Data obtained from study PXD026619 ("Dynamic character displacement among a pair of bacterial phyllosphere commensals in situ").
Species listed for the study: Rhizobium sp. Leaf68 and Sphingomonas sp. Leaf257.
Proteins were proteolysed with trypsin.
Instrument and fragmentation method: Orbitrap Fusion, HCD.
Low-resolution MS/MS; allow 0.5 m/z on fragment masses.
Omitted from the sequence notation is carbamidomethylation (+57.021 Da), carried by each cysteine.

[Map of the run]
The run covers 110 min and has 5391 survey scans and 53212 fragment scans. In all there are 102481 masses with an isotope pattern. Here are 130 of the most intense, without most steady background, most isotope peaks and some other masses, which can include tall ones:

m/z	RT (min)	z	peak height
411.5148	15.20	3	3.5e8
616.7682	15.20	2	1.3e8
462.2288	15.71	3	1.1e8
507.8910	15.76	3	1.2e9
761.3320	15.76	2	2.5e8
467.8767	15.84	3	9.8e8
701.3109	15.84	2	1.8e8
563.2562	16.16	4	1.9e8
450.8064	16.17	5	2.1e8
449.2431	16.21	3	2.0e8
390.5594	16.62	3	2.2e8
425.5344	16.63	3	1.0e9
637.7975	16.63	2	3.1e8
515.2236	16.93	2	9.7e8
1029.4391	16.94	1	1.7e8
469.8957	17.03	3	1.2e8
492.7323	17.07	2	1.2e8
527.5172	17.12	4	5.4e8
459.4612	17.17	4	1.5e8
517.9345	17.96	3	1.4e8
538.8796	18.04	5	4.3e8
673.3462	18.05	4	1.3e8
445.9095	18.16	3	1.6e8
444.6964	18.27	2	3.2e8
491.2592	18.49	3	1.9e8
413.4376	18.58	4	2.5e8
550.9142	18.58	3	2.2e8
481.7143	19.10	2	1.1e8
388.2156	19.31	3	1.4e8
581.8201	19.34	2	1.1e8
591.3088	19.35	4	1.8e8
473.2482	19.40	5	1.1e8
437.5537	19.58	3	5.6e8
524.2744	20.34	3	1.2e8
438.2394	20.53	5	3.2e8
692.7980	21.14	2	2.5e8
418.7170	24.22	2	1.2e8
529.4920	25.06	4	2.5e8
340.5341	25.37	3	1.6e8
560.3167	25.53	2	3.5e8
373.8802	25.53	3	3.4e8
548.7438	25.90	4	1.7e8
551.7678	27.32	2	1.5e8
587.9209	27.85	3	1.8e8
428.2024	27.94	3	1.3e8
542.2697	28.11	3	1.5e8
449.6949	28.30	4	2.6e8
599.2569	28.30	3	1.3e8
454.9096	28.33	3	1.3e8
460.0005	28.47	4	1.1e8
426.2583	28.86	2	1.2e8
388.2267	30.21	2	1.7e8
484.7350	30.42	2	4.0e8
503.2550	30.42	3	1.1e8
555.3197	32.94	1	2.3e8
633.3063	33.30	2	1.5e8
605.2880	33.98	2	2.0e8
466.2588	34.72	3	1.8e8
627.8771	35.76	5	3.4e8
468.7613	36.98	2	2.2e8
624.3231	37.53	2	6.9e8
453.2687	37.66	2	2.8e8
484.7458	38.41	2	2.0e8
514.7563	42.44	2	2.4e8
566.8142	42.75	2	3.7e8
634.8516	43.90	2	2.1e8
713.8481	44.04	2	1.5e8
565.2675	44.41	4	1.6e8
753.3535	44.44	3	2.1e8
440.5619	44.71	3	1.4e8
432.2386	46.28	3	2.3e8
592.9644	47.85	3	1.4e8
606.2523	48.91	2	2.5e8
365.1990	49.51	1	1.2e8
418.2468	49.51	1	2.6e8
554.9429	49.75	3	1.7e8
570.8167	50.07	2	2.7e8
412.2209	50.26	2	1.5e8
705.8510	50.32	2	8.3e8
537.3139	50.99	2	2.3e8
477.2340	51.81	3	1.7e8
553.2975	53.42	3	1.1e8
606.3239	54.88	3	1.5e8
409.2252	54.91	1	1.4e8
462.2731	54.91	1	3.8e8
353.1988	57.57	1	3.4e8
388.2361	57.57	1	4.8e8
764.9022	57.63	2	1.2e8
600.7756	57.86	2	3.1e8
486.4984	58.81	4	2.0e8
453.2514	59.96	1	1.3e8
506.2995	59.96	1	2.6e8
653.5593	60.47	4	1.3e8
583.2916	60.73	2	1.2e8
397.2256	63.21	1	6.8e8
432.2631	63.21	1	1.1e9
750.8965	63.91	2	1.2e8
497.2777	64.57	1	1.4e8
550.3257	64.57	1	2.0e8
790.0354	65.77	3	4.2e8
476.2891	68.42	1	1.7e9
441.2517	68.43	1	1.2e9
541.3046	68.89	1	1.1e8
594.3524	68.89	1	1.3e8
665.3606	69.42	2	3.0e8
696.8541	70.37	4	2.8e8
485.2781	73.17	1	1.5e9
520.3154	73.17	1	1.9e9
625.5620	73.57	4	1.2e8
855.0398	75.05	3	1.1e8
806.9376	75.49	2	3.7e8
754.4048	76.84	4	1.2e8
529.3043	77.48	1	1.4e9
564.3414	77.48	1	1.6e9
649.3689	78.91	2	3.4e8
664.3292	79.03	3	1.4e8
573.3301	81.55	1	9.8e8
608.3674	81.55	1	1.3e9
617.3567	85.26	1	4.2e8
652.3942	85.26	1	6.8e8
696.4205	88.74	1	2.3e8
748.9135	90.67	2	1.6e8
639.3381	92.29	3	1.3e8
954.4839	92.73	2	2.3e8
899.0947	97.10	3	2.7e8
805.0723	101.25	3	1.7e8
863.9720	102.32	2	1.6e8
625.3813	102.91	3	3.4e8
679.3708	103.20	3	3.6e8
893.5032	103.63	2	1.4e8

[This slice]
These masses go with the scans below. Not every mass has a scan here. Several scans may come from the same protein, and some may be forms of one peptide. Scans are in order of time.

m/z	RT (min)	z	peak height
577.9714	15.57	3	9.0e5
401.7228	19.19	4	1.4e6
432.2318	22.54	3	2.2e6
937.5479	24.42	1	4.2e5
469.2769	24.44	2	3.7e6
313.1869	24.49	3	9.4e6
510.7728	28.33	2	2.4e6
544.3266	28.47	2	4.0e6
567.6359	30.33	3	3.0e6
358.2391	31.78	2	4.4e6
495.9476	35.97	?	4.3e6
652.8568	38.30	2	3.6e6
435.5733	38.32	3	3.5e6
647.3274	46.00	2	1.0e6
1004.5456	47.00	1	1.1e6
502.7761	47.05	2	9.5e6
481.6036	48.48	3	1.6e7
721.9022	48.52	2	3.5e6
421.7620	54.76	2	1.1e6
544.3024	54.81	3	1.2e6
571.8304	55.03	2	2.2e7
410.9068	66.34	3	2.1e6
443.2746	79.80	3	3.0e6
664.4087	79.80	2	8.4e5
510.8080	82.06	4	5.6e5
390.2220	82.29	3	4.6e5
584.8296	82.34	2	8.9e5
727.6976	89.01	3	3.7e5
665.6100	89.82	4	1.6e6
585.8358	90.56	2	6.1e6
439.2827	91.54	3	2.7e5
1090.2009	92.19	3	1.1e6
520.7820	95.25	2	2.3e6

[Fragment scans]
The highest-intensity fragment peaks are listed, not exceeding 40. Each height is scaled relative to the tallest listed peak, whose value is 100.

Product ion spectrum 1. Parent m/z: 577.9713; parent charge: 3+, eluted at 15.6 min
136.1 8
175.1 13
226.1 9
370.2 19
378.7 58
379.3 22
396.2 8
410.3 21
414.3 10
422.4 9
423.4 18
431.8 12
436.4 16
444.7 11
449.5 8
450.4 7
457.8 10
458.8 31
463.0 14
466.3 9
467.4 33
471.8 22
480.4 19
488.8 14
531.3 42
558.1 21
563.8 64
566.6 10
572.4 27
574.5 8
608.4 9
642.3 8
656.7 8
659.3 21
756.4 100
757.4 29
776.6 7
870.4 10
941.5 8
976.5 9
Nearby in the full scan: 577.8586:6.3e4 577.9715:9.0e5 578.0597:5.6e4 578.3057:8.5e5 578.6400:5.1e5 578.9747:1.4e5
Peptide matches: unknown

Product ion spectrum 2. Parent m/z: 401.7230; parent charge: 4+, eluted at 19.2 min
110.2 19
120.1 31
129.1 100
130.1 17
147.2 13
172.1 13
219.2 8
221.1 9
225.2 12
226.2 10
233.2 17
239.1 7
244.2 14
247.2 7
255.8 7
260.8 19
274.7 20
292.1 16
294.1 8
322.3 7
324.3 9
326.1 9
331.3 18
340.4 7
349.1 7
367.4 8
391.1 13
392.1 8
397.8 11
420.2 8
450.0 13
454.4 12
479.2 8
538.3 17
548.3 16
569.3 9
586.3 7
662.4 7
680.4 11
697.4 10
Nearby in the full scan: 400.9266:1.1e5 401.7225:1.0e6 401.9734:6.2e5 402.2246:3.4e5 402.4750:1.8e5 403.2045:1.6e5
Peptide matches:
#1 GAKPGHVFIQTHSPK: 99%
Protein: Primosomal protein N (HKX05_04345, A0ABX1UEI3, Sphingomonas sanguinis)
Identified fragments:
110.2 19 imm H
120.1 31 imm F
129.1 100 b2 or y1-H2O
130.1 17 none
147.2 13 y1
172.1 13 none
219.2 8 none
221.1 9 none
225.2 12 none
226.2 10 none
233.2 17 none
239.1 7 b3-H2O
244.2 14 y2
247.2 7 none
255.8 7 none
260.8 19 none
274.7 20 b6++
292.1 16 none
294.1 8 none
322.3 7 none
324.3 9 b7++
326.1 9 none
331.3 18 y3
340.4 7 none
349.1 7 y6++
367.4 8 none
391.1 13 none
392.1 8 none
397.8 11 b8++
420.2 8 none
450.0 13 y12+++
454.4 12 b9++ or b13+++
479.2 8 y8++
538.3 17 none
548.3 16 b6
569.3 9 y5
586.3 7 none
662.4 7 none
680.4 11 y6-NH3
697.4 10 y6

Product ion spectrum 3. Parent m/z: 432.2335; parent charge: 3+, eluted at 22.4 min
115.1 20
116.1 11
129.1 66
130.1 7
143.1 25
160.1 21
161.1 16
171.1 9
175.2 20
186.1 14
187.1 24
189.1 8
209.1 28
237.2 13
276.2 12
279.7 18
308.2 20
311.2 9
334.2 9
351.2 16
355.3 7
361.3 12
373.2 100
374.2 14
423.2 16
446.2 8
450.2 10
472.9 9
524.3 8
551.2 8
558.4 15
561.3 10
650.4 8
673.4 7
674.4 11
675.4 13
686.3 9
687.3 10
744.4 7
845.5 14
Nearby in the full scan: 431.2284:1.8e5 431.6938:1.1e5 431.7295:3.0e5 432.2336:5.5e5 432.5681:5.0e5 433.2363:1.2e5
Peptide matches:
#1 [Carbamyl]-VAHVTADGKPTR: 85%
Protein: 50S ribosomal protein L24 (rplX, A0ABU5LVU4, Sphingomonas sanguinis)
Identified fragments:
115.1 20 a1
116.1 11 none
129.1 66 none
130.1 7 none
143.1 25 b1
160.1 21 none
161.1 16 none
171.1 9 none
175.2 20 y1
186.1 14 a2
187.1 24 y3++
189.1 8 none
209.1 28 none
237.2 13 none
276.2 12 y2
279.7 18 y5++
308.2 20 none
311.2 9 none
334.2 9 none
351.2 16 b3
355.3 7 y3-H2O
361.3 12 none
373.2 100 y3
374.2 14 y3 iso1
423.2 16 y8++
446.2 8 none
450.2 10 b4
472.9 9 y9++
524.3 8 none
551.2 8 b5
558.4 15 y5
561.3 10 b11++
650.4 8 none
673.4 7 y6
674.4 11 none
675.4 13 none
686.3 9 none
687.3 10 none
744.4 7 y7
845.5 14 y8

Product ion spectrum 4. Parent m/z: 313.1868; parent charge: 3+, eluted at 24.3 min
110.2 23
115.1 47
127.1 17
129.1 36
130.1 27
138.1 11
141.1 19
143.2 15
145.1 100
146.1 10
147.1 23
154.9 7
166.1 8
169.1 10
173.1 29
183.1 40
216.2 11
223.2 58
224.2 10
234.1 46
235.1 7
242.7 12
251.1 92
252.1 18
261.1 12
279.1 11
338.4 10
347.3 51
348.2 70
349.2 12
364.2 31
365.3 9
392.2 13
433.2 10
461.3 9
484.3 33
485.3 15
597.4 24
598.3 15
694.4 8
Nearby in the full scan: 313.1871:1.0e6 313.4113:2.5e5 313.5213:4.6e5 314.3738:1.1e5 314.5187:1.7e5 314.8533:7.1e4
Peptide matches:
#1 TAAPLHISK: 98%
Protein: 50S ribosomal protein L24 (rplX, A0ABU5LVU4, Sphingomonas sanguinis)
Identified fragments:
110.2 23 imm H
115.1 47 none
127.1 17 none
129.1 36 y1-H2O
130.1 27 none
138.1 11 none
141.1 19 none
143.2 15 none
145.1 100 a2
146.1 10 none
147.1 23 y1
154.9 7 none
166.1 8 none
169.1 10 none
173.1 29 b2
183.1 40 none
216.2 11 a3 or y2-H2O
223.2 58 none
224.2 10 none
234.1 46 y2
235.1 7 none
242.7 12 y4++
251.1 92 none
252.1 18 none
261.1 12 none
279.1 11 none
338.4 10 none
347.3 51 y3
348.2 70 y6++
349.2 12 none
364.2 31 none
365.3 9 none
392.2 13 none
433.2 10 none
461.3 9 none
484.3 33 y4
485.3 15 y4 iso1
597.4 24 y5
598.3 15 none
694.4 8 y6

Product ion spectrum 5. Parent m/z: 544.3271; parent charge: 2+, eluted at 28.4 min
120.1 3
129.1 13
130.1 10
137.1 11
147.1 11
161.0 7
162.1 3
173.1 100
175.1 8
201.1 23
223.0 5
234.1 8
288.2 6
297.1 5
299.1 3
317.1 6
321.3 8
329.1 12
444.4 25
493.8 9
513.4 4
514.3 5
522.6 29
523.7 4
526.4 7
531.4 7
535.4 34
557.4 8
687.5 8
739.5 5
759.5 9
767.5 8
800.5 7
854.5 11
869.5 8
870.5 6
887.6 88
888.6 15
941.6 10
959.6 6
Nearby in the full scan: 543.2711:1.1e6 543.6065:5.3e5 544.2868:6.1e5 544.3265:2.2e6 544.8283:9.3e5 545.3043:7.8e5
Peptide matches:
#1 TVSIRPISSK: 99%
Protein: N-acetyltransferase (N4G62_08135, A0ABU5LQ03, Sphingomonas sanguinis)
Identified fragments:
120.1 3 none
129.1 13 y1-H2O
130.1 10 none
137.1 11 none
147.1 11 y1
161.0 7 none
162.1 3 none
173.1 100 a2
175.1 8 none
201.1 23 b2
223.0 5 none
234.1 8 y2
288.2 6 b3
297.1 5 none
299.1 3 none
317.1 6 none
321.3 8 y3
329.1 12 none
444.4 25 y8++
493.8 9 y9++
513.4 4 y5-H2O
514.3 5 y5-NH3
522.6 29 none
523.7 4 none
526.4 7 none
531.4 7 y5
535.4 34 parent-H2O++
557.4 8 b5
687.5 8 y6
739.5 5 a7
759.5 9 none
767.5 8 b7
800.5 7 y7
854.5 11 b8
869.5 8 y8-H2O
870.5 6 none
887.6 88 y8
888.6 15 y8 iso1
941.6 10 b9
959.6 6 none

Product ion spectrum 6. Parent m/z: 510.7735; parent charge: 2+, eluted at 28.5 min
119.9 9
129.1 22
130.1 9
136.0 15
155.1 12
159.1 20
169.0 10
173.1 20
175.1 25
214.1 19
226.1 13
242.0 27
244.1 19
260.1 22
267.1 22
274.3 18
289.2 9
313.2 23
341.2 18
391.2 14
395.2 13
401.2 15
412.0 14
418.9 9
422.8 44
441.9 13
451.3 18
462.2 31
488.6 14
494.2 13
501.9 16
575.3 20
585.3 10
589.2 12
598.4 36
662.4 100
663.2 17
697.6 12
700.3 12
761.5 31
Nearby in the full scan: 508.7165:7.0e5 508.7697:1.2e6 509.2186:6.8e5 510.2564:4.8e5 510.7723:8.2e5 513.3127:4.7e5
Peptide matches:
#1 TGTVSLAM[Oxidation]PK: 99%
Protein: 50S ribosomal protein L24 (rplX, A0ABU5LVU4, Sphingomonas sanguinis)
Identified fragments:
119.9 9 none
129.1 22 y1-H2O
130.1 9 none
136.0 15 none
155.1 12 none
159.1 20 b2
169.0 10 none
173.1 20 none
175.1 25 none
214.1 19 none
226.1 13 y2-H2O
242.0 27 b3-H2O
244.1 19 y2
260.1 22 b3
267.1 22 none
274.3 18 none
289.2 9 none
313.2 23 none
341.2 18 b4-H2O
391.2 14 y3
395.2 13 none
401.2 15 none
412.0 14 none
418.9 9 none
422.8 44 y8-H2O++
441.9 13 none
451.3 18 none
462.2 31 y4
488.6 14 none
494.2 13 none
501.9 16 parent-H2O++
575.3 20 y5
585.3 10 none
589.2 12 none
598.4 36 none
662.4 100 y6
663.2 17 y6 iso1
697.6 12 none
700.3 12 none
761.5 31 y7

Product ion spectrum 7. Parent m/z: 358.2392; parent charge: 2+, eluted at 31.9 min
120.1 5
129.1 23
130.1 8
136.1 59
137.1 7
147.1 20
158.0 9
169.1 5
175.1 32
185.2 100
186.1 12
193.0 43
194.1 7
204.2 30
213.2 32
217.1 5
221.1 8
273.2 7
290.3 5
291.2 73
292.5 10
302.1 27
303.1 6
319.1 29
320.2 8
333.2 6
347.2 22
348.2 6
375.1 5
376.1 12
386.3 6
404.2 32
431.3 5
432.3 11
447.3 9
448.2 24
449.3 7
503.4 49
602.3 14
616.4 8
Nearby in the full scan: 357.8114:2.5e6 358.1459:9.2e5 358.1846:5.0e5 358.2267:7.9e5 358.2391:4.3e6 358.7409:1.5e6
Peptide matches:
#1 VIVLSGK: 99%
Protein: 50S ribosomal protein L24 (rplX, A0ABU5LVU4, Sphingomonas sanguinis)
Identified fragments:
120.1 5 none
129.1 23 y1-H2O
130.1 8 none
136.1 59 none
137.1 7 none
147.1 20 y1
158.0 9 none
169.1 5 none
175.1 32 none
185.2 100 a2
186.1 12 none
193.0 43 none
194.1 7 none
204.2 30 y2
213.2 32 b2
217.1 5 none
221.1 8 none
273.2 7 y3-H2O
290.3 5 none
291.2 73 y3
292.5 10 none
302.1 27 none
303.1 6 none
319.1 29 none
320.2 8 none
333.2 6 none
347.2 22 none
348.2 6 none
375.1 5 none
376.1 12 none
386.3 6 y4-H2O
404.2 32 y4
431.3 5 none
432.3 11 none
447.3 9 none
448.2 24 none
449.3 7 none
503.4 49 y5
602.3 14 none
616.4 8 y6

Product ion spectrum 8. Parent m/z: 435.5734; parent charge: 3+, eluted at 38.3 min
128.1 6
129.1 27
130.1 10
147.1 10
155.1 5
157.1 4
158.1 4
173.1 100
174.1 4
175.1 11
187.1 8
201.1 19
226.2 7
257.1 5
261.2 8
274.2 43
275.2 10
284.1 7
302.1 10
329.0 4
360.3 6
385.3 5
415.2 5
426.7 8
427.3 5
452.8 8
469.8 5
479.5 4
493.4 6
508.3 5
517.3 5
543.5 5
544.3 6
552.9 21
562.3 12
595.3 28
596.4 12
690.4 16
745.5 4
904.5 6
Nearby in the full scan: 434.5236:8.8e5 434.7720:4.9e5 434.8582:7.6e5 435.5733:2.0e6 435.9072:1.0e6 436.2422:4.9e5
Peptide matches:
#1 SIAETIKSDVNK: 99%
Protein: N-acetyltransferase (N4G62_08135, A0ABU5LQ03, Sphingomonas sanguinis)
Identified fragments:
128.1 6 none
129.1 27 y1-H2O
130.1 10 none
147.1 10 y1
155.1 5 none
157.1 4 none
158.1 4 none
173.1 100 a2
174.1 4 none
175.1 11 none
187.1 8 none
201.1 19 b2
226.2 7 none
257.1 5 none
261.2 8 y2
274.2 43 none
275.2 10 none
284.1 7 none
302.1 10 none
329.0 4 none
360.3 6 y3
385.3 5 none
415.2 5 none
426.7 8 none
427.3 5 none
452.8 8 y8++
469.8 5 none
479.5 4 none
493.4 6 none
508.3 5 y9-H2O++
517.3 5 y9++
543.5 5 none
544.3 6 none
552.9 21 y10++
562.3 12 y5
595.3 28 none
596.4 12 none
690.4 16 y6
745.5 4 none
904.5 6 y8

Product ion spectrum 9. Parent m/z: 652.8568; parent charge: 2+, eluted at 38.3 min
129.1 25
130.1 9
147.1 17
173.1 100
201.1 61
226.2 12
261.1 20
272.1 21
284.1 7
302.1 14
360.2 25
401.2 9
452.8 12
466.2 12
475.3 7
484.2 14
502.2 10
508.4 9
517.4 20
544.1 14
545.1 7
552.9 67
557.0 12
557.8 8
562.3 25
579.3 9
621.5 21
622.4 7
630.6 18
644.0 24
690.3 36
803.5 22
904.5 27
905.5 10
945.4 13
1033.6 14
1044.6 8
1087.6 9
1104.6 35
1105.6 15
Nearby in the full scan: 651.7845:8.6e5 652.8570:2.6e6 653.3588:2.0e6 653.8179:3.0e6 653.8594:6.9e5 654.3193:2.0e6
The same neutral mass as scan 8, in a different charge state and at about the same time. The peaks in common include that scan's y2, y3, y5, y6, y8, y8++, y9++ and y10++.
Peptide matches:
#1 SIAETIKSDVNK: 99%
Protein: N-acetyltransferase (N4G62_08135, A0ABU5LQ03, Sphingomonas sanguinis)
Identified fragments:
129.1 25 y1-H2O
130.1 9 none
147.1 17 y1
173.1 100 a2
201.1 61 b2
226.2 12 none
261.1 20 y2
272.1 21 b3
284.1 7 none
302.1 14 none
360.2 25 y3
401.2 9 b4
452.8 12 y8++
466.2 12 none
475.3 7 y4
484.2 14 b5-H2O
502.2 10 b5
508.4 9 y9-H2O++
517.4 20 y9++
544.1 14 none
545.1 7 none
552.9 67 y10++
557.0 12 none
557.8 8 none
562.3 25 y5
579.3 9 none
621.5 21 none
622.4 7 none
630.6 18 none
644.0 24 parent-H2O++
690.3 36 y6
803.5 22 y7
904.5 27 y8
905.5 10 y8 iso1
945.4 13 b9
1033.6 14 y9
1044.6 8 b10
1087.6 9 y10-NH3
1104.6 35 y10
1105.6 15 y10 iso1

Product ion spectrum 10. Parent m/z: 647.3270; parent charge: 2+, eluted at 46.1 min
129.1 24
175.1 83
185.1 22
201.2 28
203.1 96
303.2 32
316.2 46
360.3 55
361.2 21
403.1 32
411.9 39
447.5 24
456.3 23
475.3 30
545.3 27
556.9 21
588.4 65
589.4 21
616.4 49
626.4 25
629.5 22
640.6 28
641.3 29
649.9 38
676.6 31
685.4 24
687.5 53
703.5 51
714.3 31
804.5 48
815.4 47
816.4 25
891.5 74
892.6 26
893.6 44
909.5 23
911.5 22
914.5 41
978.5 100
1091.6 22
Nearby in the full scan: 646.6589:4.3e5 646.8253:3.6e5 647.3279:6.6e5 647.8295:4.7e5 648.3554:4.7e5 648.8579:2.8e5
Peptide matches:
#1 MALSSTSALEGAR: 99%
Protein: Primosomal protein N (HKX05_04345, A0ABX1UEI3, Sphingomonas sanguinis)
Identified fragments:
129.1 24 none
175.1 83 y1 or a2
185.1 22 b2-H2O
201.2 28 none
203.1 96 b2
303.2 32 y3
316.2 46 b3
360.3 55 none
361.2 21 none
403.1 32 b4 or y8++
411.9 39 none
447.5 24 none
456.3 23 none
475.3 30 none
545.3 27 y5
556.9 21 none
588.4 65 none
589.4 21 none
616.4 49 y6
626.4 25 none
629.5 22 none
640.6 28 none
641.3 29 none
649.9 38 none
676.6 31 none
685.4 24 y7-H2O
687.5 53 none
703.5 51 y7
714.3 31 none
804.5 48 y8
815.4 47 none
816.4 25 none
891.5 74 y9
892.6 26 y9 iso1
893.6 44 none
909.5 23 none
911.5 22 none
914.5 41 none
978.5 100 y10
1091.6 22 y11

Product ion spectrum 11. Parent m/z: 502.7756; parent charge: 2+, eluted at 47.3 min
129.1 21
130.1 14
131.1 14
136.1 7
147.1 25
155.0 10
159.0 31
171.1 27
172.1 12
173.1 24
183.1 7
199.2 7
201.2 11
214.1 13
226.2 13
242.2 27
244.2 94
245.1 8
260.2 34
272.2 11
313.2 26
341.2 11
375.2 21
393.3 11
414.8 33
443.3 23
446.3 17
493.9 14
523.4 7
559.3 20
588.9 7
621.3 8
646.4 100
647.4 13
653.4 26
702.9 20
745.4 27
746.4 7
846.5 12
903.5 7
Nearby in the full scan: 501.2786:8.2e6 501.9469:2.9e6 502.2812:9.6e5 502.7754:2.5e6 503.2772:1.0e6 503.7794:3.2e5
Relative to scan 6, the neutral mass is about 16.00 Da lighter. Recurring here: that scan's b2, b3 and y2. Moved by the same mass: scan 6's y3 to 375.2, y4 to 446.3, y6 to 646.4, y7 to 745.4.
Peptide matches:
#1 TGTVSLAMPK: 99%
Protein: 50S ribosomal protein L24 (rplX, A0ABU5LVU4, Sphingomonas sanguinis)
Identified fragments:
129.1 21 y1-H2O
130.1 14 none
131.1 14 a2
136.1 7 none
147.1 25 y1
155.0 10 none
159.0 31 b2
171.1 27 none
172.1 12 none
173.1 24 none
183.1 7 none
199.2 7 none
201.2 11 none
214.1 13 none
226.2 13 y2-H2O
242.2 27 b3-H2O
244.2 94 y2
245.1 8 none
260.2 34 b3
272.2 11 none
313.2 26 none
341.2 11 b4-H2O
375.2 21 y3
393.3 11 none
414.8 33 y8-H2O++
443.3 23 y9-H2O++
446.3 17 y4
493.9 14 parent-H2O++
523.4 7 none
559.3 20 y5 or b6
588.9 7 none
621.3 8 none
646.4 100 y6
647.4 13 y6 iso1
653.4 26 none
702.9 20 none
745.4 27 y7
746.4 7 y7 iso1
846.5 12 y8
903.5 7 y9

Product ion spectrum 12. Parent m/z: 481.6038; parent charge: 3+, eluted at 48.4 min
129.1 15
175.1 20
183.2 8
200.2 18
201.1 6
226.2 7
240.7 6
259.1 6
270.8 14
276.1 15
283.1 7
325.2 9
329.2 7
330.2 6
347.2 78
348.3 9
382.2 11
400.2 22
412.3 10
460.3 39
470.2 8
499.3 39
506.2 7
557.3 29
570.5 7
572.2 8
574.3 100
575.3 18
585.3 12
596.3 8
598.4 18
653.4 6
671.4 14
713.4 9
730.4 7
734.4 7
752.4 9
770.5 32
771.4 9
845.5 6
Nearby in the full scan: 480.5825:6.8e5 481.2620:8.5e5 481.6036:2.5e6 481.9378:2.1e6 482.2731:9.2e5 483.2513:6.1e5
Peptide matches:
#1 DGKVVVDGVNIATR: 99%
Protein: 50S ribosomal protein L24 (rplX, A0ABU5LVU4, Sphingomonas sanguinis)
Identified fragments:
129.1 15 none
175.1 20 y1
183.2 8 none
200.2 18 none
201.1 6 none
226.2 7 none
240.7 6 none
259.1 6 y2-NH3
270.8 14 none
276.1 15 y2
283.1 7 b3-H2O
325.2 9 none
329.2 7 y3-H2O
330.2 6 none
347.2 78 y3
348.3 9 none
382.2 11 b4-H2O
400.2 22 b4
412.3 10 none
460.3 39 y4
470.2 8 none
499.3 39 b5
506.2 7 none
557.3 29 y5-NH3
570.5 7 none
572.2 8 none
574.3 100 y5
575.3 18 y5 iso1
585.3 12 none
596.3 8 none
598.4 18 b6
653.4 6 none
671.4 14 none
713.4 9 b7
730.4 7 y7
734.4 7 none
752.4 9 b8-H2O
770.5 32 b8
771.4 9 b8 iso1
845.5 6 y8

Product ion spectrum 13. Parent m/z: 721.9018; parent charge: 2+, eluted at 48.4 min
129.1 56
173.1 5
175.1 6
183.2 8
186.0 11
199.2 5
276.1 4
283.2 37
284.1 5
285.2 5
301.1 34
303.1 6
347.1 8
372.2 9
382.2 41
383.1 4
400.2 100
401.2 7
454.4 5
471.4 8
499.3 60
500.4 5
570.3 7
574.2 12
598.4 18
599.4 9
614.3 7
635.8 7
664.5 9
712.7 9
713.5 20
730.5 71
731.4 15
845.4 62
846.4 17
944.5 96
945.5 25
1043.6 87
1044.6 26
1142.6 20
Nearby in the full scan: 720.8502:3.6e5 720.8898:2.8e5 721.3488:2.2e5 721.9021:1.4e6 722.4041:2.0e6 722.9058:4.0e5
The same neutral mass as scan 12, at another charge and at about the same time. The peaks in common include that scan's b5, b6, y1, y2, y3, y5, y7 and y8.
Peptide matches:
#1 DGKVVVDGVNIATR: 99%
Protein: 50S ribosomal protein L24 (rplX, A0ABU5LVU4, Sphingomonas sanguinis)
Identified fragments:
129.1 56 none
173.1 5 b2
175.1 6 y1
183.2 8 none
186.0 11 none
199.2 5 none
276.1 4 y2
283.2 37 b3-H2O
284.1 5 none
285.2 5 none
301.1 34 b3
303.1 6 none
347.1 8 y3
372.2 9 a4
382.2 41 b4-H2O
383.1 4 none
400.2 100 b4
401.2 7 b4 iso1
454.4 5 none
471.4 8 a5
499.3 60 b5
500.4 5 b5 iso1
570.3 7 a6
574.2 12 y5
598.4 18 b6
599.4 9 b6 iso1
614.3 7 none
635.8 7 y12++
664.5 9 y13++
712.7 9 parent-H2O++
713.5 20 none
730.5 71 y7
731.4 15 y7 iso1
845.4 62 y8
846.4 17 y8 iso1
944.5 96 y9
945.5 25 y9 iso1
1043.6 87 y10
1044.6 26 y10 iso1
1142.6 20 y11

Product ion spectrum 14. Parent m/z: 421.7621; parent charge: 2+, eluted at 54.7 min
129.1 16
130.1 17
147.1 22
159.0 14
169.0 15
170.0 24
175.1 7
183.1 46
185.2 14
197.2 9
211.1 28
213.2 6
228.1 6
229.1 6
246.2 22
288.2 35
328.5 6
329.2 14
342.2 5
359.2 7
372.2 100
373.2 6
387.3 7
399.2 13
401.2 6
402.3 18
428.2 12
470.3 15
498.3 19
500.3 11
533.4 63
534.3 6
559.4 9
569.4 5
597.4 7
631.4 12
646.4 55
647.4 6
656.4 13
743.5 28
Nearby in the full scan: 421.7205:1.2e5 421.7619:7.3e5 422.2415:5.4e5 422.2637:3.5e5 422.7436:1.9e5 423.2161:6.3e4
Peptide matches:
#1 VPLMGVVK: 99%
Protein: N-acetyltransferase (N4G62_08135, A0ABU5LQ03, Sphingomonas sanguinis)
Identified fragments:
129.1 16 y1-H2O
130.1 17 y1-NH3
147.1 22 y1
159.0 14 none
169.0 15 a2
170.0 24 none
175.1 7 none
183.1 46 none
185.2 14 none
197.2 9 b2
211.1 28 none
213.2 6 none
228.1 6 y2-H2O
229.1 6 none
246.2 22 y2
288.2 35 none
328.5 6 none
329.2 14 none
342.2 5 none
359.2 7 none
372.2 100 y7++
373.2 6 none
387.3 7 none
399.2 13 none
401.2 6 none
402.3 18 y4
428.2 12 none
470.3 15 a5
498.3 19 b5
500.3 11 none
533.4 63 y5
534.3 6 y5 iso1
559.4 9 none
569.4 5 a6
597.4 7 b6
631.4 12 none
646.4 55 y6
647.4 6 y6 iso1
656.4 13 none
743.5 28 y7

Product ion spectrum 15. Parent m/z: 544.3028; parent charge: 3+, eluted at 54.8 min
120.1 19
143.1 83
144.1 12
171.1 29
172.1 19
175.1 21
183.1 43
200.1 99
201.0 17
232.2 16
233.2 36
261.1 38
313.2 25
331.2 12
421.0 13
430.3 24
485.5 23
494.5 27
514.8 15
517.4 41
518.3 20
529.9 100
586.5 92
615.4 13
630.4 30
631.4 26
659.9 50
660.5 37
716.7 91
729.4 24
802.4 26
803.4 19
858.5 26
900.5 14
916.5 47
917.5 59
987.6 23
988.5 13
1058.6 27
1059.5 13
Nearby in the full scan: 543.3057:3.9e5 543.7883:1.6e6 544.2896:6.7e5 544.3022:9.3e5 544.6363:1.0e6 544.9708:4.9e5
Peptide matches:
#1 AQLFLAEENGKVVGR: 99%
Protein: N-acetyltransferase (N4G62_08135, A0ABU5LQ03, Sphingomonas sanguinis)
Identified fragments:
120.1 19 imm F
143.1 83 none
144.1 12 none
171.1 29 none
172.1 19 none
175.1 21 y1
183.1 43 b2-NH3
200.1 99 b2
201.0 17 none
232.2 16 y2
233.2 36 none
261.1 38 none
313.2 25 b3
331.2 12 y3
421.0 13 none
430.3 24 y4
485.5 23 y9-H2O++
494.5 27 y9++
514.8 15 none
517.4 41 none
518.3 20 none
529.9 100 y10++
586.5 92 y11++
615.4 13 y6
630.4 30 none
631.4 26 none
659.9 50 y12++
660.5 37 none
716.7 91 y13++
729.4 24 y7
802.4 26 none
803.4 19 none
858.5 26 y8
900.5 14 none
916.5 47 none
917.5 59 none
987.6 23 y9
988.5 13 y9 iso1
1058.6 27 y10
1059.5 13 y10 iso1

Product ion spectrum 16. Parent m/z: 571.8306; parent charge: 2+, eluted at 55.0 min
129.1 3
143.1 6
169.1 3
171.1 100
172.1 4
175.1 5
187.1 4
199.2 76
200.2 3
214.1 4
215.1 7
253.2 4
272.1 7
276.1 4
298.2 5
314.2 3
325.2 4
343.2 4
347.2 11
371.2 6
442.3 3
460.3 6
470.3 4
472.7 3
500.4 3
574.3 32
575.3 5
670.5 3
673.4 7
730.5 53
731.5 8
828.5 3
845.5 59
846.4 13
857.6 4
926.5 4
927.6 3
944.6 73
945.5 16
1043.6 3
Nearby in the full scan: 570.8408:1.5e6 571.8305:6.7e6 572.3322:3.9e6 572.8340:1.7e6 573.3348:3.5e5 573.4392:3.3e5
Against scan 13, the neutral mass is about 300.14 Da lighter. The peaks in common include scan 13's y1, y2, y3, y5, y7, y8, y9 and y10. Shifted by that mass: scan 13's b5 to 199.2 (b2 here), b6 to 298.2 (b3 here).
Peptide matches:
#1 VVVDGVNIATR: 99%
Protein: 50S ribosomal protein L24 (rplX, A0ABU5LVU4, Sphingomonas sanguinis)
Identified fragments:
129.1 3 none
143.1 6 none
169.1 3 none
171.1 100 a2
172.1 4 none
175.1 5 y1
187.1 4 none
199.2 76 b2
200.2 3 none
214.1 4 none
215.1 7 none
253.2 4 none
272.1 7 none
276.1 4 y2
298.2 5 b3
314.2 3 none
325.2 4 none
343.2 4 none
347.2 11 y3
371.2 6 none
442.3 3 none
460.3 6 y4
470.3 4 b5
472.7 3 y9++
500.4 3 none
574.3 32 y5
575.3 5 y5 iso1
670.5 3 none
673.4 7 y6
730.5 53 y7
731.5 8 y7 iso1
828.5 3 y8-NH3
845.5 59 y8
846.4 13 y8 iso1
857.6 4 none
926.5 4 y9-H2O
927.6 3 none
944.6 73 y9
945.5 16 y9 iso1
1043.6 3 y10

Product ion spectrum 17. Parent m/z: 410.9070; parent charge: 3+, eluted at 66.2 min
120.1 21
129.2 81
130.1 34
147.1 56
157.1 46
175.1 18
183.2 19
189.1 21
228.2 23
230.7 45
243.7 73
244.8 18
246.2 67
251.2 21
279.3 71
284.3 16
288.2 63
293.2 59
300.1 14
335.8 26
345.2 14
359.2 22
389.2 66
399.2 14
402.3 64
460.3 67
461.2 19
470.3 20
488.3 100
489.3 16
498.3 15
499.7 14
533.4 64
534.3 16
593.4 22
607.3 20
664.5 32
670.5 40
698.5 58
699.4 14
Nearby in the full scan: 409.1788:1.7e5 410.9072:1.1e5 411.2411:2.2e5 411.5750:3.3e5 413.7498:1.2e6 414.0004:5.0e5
Against scan 14, this peptide measures about 388.19 Da heavier. Recurring here: scan 14's y1, y2, y4 and y5.
Peptide matches:
#1 TMRVPLMGVVK: 99%
Protein: N-acetyltransferase (N4G62_08135, A0ABU5LQ03, Sphingomonas sanguinis)
Identified fragments:
120.1 21 none
129.2 81 none
130.1 34 none
147.1 56 y1
157.1 46 none
175.1 18 none
183.2 19 none
189.1 21 none
228.2 23 y2-H2O
230.7 45 none
243.7 73 none
244.8 18 none
246.2 67 y2
251.2 21 none
279.3 71 none
284.3 16 b5-H2O++
288.2 63 none
293.2 59 b5++
300.1 14 none
335.8 26 none
345.2 14 y3
359.2 22 none
389.2 66 b3
399.2 14 none
402.3 64 y4
460.3 67 none
461.2 19 none
470.3 20 b4-H2O
488.3 100 b4
489.3 16 b4 iso1
498.3 15 none
499.7 14 none
533.4 64 y5
534.3 16 y5 iso1
593.4 22 none
607.3 20 none
664.5 32 none
670.5 40 none
698.5 58 b6
699.4 14 b6 iso1

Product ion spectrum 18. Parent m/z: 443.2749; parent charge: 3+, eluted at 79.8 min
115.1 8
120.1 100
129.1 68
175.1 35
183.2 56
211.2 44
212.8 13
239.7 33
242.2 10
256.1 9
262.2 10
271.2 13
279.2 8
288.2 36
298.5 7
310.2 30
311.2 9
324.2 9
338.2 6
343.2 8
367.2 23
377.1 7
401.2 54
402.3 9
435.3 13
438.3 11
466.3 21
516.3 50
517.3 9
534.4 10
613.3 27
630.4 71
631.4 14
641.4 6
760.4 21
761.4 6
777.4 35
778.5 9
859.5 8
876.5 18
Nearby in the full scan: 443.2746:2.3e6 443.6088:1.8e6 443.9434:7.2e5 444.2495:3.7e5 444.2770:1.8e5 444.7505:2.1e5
Peptide matches:
#1 LKPIVFNDLIR: 95%
Protein: N-acetyltransferase (N4G62_08135, A0ABU5LQ03, Sphingomonas sanguinis)
Identified fragments:
115.1 8 none
120.1 100 imm F
129.1 68 none
175.1 35 y1
183.2 56 none
211.2 44 none
212.8 13 none
239.7 33 none
242.2 10 b2
256.1 9 none
262.2 10 none
271.2 13 y2-NH3
279.2 8 none
288.2 36 y2
298.5 7 none
310.2 30 none
311.2 9 none
324.2 9 none
338.2 6 none
343.2 8 none
367.2 23 none
377.1 7 none
401.2 54 y3
402.3 9 y3 iso1
435.3 13 b4-NH3
438.3 11 none
466.3 21 none
516.3 50 y4
517.3 9 y4 iso1
534.4 10 b5-NH3
613.3 27 y5-NH3
630.4 71 y5
631.4 14 y5 iso1
641.4 6 none
760.4 21 y6-NH3
761.4 6 y6-NH3 iso1
777.4 35 y6
778.5 9 y6 iso1
859.5 8 y7-NH3
876.5 18 y7

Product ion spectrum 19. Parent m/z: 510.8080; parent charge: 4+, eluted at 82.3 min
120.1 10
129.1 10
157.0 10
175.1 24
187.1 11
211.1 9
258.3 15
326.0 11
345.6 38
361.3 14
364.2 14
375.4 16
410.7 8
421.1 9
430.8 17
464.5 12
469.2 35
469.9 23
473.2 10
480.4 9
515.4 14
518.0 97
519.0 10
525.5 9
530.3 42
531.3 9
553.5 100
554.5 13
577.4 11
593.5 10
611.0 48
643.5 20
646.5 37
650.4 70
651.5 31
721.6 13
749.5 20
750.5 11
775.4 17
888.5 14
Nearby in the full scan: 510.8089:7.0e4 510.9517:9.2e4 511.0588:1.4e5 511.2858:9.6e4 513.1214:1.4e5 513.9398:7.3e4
Peptide matches:
#1 LRPLLGVADAPPLPDALRR: 99%
Protein: Primosomal protein N (HKX05_04345, A0ABX1UEI3, Sphingomonas sanguinis)
Identified fragments:
120.1 10 none
129.1 10 none
157.0 10 y1-H2O
175.1 24 y1
187.1 11 none
211.1 9 none
258.3 15 y4++
326.0 11 b6++
345.6 38 y9+++
361.3 14 none
364.2 14 y6++
375.4 16 b7++
410.7 8 b8++
421.1 9 y7++
430.8 17 none
464.5 12 y13+++
469.2 35 y8++
469.9 23 none
473.2 10 none
480.4 9 b4
515.4 14 y4
518.0 97 y9++
519.0 10 none
525.5 9 none
530.3 42 none
531.3 9 none
553.5 100 y10++
554.5 13 none
577.4 11 none
593.5 10 b5
611.0 48 y11++
643.5 20 none
646.5 37 y12++
650.4 70 b6
651.5 31 b6 iso1
721.6 13 a7
749.5 20 b7
750.5 11 b7 iso1
775.4 17 none
888.5 14 none

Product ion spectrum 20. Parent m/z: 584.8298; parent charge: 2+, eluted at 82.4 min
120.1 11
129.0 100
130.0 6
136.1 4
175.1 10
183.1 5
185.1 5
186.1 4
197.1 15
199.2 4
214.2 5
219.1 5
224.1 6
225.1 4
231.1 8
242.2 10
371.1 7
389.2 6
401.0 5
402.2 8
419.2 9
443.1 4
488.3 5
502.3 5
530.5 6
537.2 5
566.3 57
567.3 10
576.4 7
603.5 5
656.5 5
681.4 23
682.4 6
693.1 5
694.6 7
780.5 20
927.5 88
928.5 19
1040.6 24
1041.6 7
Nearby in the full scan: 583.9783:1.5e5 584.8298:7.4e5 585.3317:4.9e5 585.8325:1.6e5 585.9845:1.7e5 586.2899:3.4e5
Peptide matches:
#1 KIFVDFPFR: 99%
Protein: N-acetyltransferase (N4G62_08135, A0ABU5LQ03, Sphingomonas sanguinis)
Identified fragments:
120.1 11 imm F
129.0 100 none
130.0 6 none
136.1 4 none
175.1 10 y1
183.1 5 none
185.1 5 none
186.1 4 none
197.1 15 none
199.2 4 none
214.2 5 a2
219.1 5 none
224.1 6 b2-H2O
225.1 4 none
231.1 8 none
242.2 10 b2
371.1 7 b3-H2O
389.2 6 b3
401.0 5 none
402.2 8 y3-NH3
419.2 9 y3
443.1 4 none
488.3 5 b4
502.3 5 none
530.5 6 none
537.2 5 none
566.3 57 y4
567.3 10 y4 iso1
576.4 7 none
603.5 5 b5
656.5 5 none
681.4 23 y5
682.4 6 y5 iso1
693.1 5 none
694.6 7 none
780.5 20 y6
927.5 88 y7
928.5 19 y7 iso1
1040.6 24 y8
1041.6 7 y8 iso1

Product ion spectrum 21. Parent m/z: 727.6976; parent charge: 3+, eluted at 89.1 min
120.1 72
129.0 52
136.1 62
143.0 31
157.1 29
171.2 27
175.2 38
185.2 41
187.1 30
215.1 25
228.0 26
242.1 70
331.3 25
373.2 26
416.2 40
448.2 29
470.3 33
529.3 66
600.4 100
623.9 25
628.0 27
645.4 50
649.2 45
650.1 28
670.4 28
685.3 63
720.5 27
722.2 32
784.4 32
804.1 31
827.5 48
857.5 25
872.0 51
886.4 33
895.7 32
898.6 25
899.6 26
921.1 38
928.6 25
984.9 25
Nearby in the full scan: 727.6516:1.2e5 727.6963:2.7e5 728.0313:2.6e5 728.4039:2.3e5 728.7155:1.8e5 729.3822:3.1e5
Peptide matches: none found

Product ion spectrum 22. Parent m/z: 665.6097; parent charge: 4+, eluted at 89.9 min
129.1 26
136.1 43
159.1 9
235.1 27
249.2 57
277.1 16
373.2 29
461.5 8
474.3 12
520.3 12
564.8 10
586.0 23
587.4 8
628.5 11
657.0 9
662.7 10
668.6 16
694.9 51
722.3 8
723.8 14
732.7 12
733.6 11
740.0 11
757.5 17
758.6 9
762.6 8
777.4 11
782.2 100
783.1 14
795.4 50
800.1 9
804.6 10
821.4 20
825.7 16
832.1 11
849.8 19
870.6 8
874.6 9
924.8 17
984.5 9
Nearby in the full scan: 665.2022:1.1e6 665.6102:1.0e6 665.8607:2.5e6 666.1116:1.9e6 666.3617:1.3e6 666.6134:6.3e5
Peptide matches:
#1 LYADDPHWVPPLKGEALGLITPEK: 70%
#2 LYADDPHWVPPLKGEALGLLTPEK: 25%
Leucine and isoleucine cannot be told apart here.
Protein: N-acetyltransferase (N4G62_08135, A0ABU5LQ03, Sphingomonas sanguinis)
Identified fragments under the best match:
129.1 26 y1-H2O
136.1 43 imm Y
159.1 9 imm W
235.1 27 none
249.2 57 a2
277.1 16 b2
373.2 29 y3
461.5 8 none
474.3 12 y4
520.3 12 none
564.8 10 none
586.0 23 none
587.4 8 y5
628.5 11 y12++
657.0 9 none
662.7 10 y18+++
668.6 16 none
694.9 51 y19+++
722.3 8 none
723.8 14 none
732.7 12 none
733.6 11 none
740.0 11 none
757.5 17 y7
758.6 9 y7 iso1
762.6 8 none
777.4 11 none
782.2 100 y15++
783.1 14 none
795.4 50 b14++ or y22+++
800.1 9 none
804.6 10 none
821.4 20 none
825.7 16 none
832.1 11 none
849.8 19 y23+++
870.6 8 y8
874.6 9 none
924.8 17 y17++
984.5 9 none

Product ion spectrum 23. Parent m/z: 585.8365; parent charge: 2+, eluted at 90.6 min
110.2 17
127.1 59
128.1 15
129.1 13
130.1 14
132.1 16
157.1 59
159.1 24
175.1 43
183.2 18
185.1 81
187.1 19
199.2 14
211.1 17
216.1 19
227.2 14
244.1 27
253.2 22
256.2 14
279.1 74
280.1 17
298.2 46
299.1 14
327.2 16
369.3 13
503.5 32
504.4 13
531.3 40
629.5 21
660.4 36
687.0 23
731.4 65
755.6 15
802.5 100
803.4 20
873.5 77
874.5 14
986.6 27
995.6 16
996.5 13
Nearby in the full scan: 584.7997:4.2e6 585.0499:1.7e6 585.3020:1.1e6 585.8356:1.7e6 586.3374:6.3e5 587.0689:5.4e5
Peptide matches:
#1 ALLAAAEGWLR: 99%
Protein: N-acetyltransferase (N4G62_08135, A0ABU5LQ03, Sphingomonas sanguinis)
Identified fragments:
110.2 17 none
127.1 59 none
128.1 15 none
129.1 13 none
130.1 14 none
132.1 16 none
157.1 59 a2
159.1 24 imm W
175.1 43 y1
183.2 18 none
185.1 81 b2
187.1 19 none
199.2 14 none
211.1 17 none
216.1 19 none
227.2 14 none
244.1 27 none
253.2 22 none
256.2 14 none
279.1 74 none
280.1 17 none
298.2 46 b3
299.1 14 none
327.2 16 none
369.3 13 b4
503.5 32 none
504.4 13 none
531.3 40 y4
629.5 21 none
660.4 36 y5
687.0 23 none
731.4 65 y6
755.6 15 none
802.5 100 y7
803.4 20 y7 iso1
873.5 77 y8
874.5 14 y8 iso1
986.6 27 y9
995.6 16 none
996.5 13 none

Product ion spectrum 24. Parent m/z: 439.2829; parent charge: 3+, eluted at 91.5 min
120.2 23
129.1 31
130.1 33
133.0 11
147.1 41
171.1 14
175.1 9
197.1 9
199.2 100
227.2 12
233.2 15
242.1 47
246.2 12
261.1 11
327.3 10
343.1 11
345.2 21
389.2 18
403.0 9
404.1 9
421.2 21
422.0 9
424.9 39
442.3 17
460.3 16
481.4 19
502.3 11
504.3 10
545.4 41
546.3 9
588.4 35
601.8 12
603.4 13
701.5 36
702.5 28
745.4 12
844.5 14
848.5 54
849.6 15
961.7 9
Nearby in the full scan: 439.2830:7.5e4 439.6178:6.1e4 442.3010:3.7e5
Peptide matches:
#1 LLGAIFLKDVVK: 99%
Protein: Potassium-transporting ATPase ATP-binding subunit (kdpB, A0A7Y7UR04, Sphingomonas sanguinis)
Identified fragments:
120.2 23 imm F
129.1 31 y1-H2O
130.1 33 y1-NH3
133.0 11 none
147.1 41 y1
171.1 14 none
175.1 9 none
197.1 9 none
199.2 100 a2
227.2 12 b2
233.2 15 none
242.1 47 none
246.2 12 y2
261.1 11 none
327.3 10 y3-H2O or a4
343.1 11 none
345.2 21 y3
389.2 18 none
403.0 9 none
404.1 9 none
421.2 21 none
422.0 9 none
424.9 39 y7++
442.3 17 y4-H2O
460.3 16 y4
481.4 19 y8++
502.3 11 none
504.3 10 none
545.4 41 y10++
546.3 9 none
588.4 35 y5
601.8 12 y11++
603.4 13 none
701.5 36 y6
702.5 28 none
745.4 12 none
844.5 14 none
848.5 54 y7
849.6 15 y7 iso1
961.7 9 y8

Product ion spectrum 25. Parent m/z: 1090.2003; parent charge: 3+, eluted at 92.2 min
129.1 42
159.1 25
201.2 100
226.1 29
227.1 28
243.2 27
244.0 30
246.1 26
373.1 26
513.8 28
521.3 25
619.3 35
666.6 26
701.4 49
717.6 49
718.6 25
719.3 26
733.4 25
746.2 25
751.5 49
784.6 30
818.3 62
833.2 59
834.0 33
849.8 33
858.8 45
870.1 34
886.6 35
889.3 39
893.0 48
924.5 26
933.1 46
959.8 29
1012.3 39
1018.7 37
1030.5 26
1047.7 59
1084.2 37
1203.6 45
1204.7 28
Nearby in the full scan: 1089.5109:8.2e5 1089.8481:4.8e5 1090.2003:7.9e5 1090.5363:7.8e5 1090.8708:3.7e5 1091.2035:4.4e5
Peptide matches: unidentified

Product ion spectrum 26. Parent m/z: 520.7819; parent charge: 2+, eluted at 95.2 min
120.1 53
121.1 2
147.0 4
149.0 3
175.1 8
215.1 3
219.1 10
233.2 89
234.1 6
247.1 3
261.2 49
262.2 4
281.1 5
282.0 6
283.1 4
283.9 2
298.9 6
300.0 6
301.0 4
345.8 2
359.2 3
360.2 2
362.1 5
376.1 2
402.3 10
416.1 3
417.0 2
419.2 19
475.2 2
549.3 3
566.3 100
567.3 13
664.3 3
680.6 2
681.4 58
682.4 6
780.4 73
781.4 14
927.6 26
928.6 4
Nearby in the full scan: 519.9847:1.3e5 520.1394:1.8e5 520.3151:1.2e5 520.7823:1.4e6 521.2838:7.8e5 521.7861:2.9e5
Relative to scan 20, the neutral mass is about 128.10 Da lighter. Recurring here: scan 20's y1, y3, y4, y5, y6 and y7. Shifted by that mass: scan 20's b3 to 261.2 (b2 here), b4 to 360.2 (b3 here), b5 to 475.2 (b4 here).
Peptide matches:
#1 IFVDFPFR: 98%
Protein: N-acetyltransferase (N4G62_08135, A0ABU5LQ03, Sphingomonas sanguinis)
Identified fragments:
120.1 53 imm F
121.1 2 none
147.0 4 none
149.0 3 none
175.1 8 y1
215.1 3 none
219.1 10 none
233.2 89 a2
234.1 6 none
247.1 3 none
261.2 49 b2
262.2 4 none
281.1 5 none
282.0 6 none
283.1 4 none
283.9 2 none
298.9 6 none
300.0 6 none
301.0 4 none
345.8 2 none
359.2 3 none
360.2 2 b3
362.1 5 none
376.1 2 none
402.3 10 y3-NH3
416.1 3 none
417.0 2 none
419.2 19 y3
475.2 2 b4
549.3 3 y4-NH3
566.3 100 y4
567.3 13 y4 iso1
664.3 3 y5-NH3
680.6 2 none
681.4 58 y5
682.4 6 y5 iso1
780.4 73 y6
781.4 14 y6 iso1
927.6 26 y7
928.6 4 y7 iso1

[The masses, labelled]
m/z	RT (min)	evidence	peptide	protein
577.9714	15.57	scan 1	unknown	-
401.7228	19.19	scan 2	GAKPGHVFIQTHSPK	Primosomal protein N (A0ABX1UEI3)
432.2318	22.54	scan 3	[Carbamyl]-VAHVTADGKPTR	rplX
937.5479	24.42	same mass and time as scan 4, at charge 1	TAAPLHISK	rplX
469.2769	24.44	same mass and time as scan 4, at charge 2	TAAPLHISK	rplX
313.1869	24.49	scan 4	TAAPLHISK	rplX
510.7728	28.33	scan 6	TGTVSLAM[Oxidation]PK	rplX
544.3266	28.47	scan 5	TVSIRPISSK	N-acetyltransferase (A0ABU5LQ03)
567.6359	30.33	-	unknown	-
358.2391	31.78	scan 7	VIVLSGK	rplX
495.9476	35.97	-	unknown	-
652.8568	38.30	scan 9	SIAETIKSDVNK	N-acetyltransferase (A0ABU5LQ03)
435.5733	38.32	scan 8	SIAETIKSDVNK	N-acetyltransferase (A0ABU5LQ03)
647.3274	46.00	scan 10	MALSSTSALEGAR	Primosomal protein N (A0ABX1UEI3)
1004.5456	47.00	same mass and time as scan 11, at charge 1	TGTVSLAMPK	rplX
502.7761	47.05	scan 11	TGTVSLAMPK	rplX
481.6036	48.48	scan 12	DGKVVVDGVNIATR	rplX
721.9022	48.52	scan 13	DGKVVVDGVNIATR	rplX
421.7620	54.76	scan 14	VPLMGVVK	N-acetyltransferase (A0ABU5LQ03)
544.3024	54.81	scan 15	AQLFLAEENGKVVGR	N-acetyltransferase (A0ABU5LQ03)
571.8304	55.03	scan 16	VVVDGVNIATR	rplX
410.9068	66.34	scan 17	TMRVPLMGVVK	N-acetyltransferase (A0ABU5LQ03)
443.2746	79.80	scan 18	LKPIVFNDLIR	N-acetyltransferase (A0ABU5LQ03)
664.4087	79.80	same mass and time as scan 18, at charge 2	LKPIVFNDLIR	N-acetyltransferase (A0ABU5LQ03)
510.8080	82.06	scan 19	LRPLLGVADAPPLPDALRR	Primosomal protein N (A0ABX1UEI3)
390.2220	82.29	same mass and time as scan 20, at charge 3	KIFVDFPFR	N-acetyltransferase (A0ABU5LQ03)
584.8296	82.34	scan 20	KIFVDFPFR	N-acetyltransferase (A0ABU5LQ03)
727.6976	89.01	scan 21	unknown	-
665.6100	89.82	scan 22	LYADDPHWVPPLKGEALGLITPEK (I or L uncertain)	N-acetyltransferase (A0ABU5LQ03)
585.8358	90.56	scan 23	ALLAAAEGWLR	N-acetyltransferase (A0ABU5LQ03)
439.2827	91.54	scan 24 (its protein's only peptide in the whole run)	LLGAIFLKDVVK	kdpB (rests on one peptide)
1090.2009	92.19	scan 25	unknown	-
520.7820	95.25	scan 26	IFVDFPFR	N-acetyltransferase (A0ABU5LQ03)

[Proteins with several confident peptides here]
- Scans 2, 10 and 19: 3 peptides of Primosomal protein N (HKX05_04345, A0ABX1UEI3, Sphingomonas sanguinis). These scans cover residues 63-81, 100-112 and 585-599 of its 718 residues.
- Scans 3, 4, 6, 7, 11, 12, 13 and 16: 6 peptides of 50S ribosomal protein L24 (rplX, A0ABU5LVU4, Sphingomonas sanguinis). These scans cover residues 12-18, 23-46 and 62-82 of its 105 residues.
- Scans 5, 8, 9, 14, 15, 17, 18, 20, 22, 23 and 26: 10 peptides of N-acetyltransferase (N4G62_08135, A0ABU5LQ03, Sphingomonas sanguinis). These scans cover residues 2-11, 15-47, 56-70, 108-118, 248-258, 306-316 and 362-373 of its 383 residues.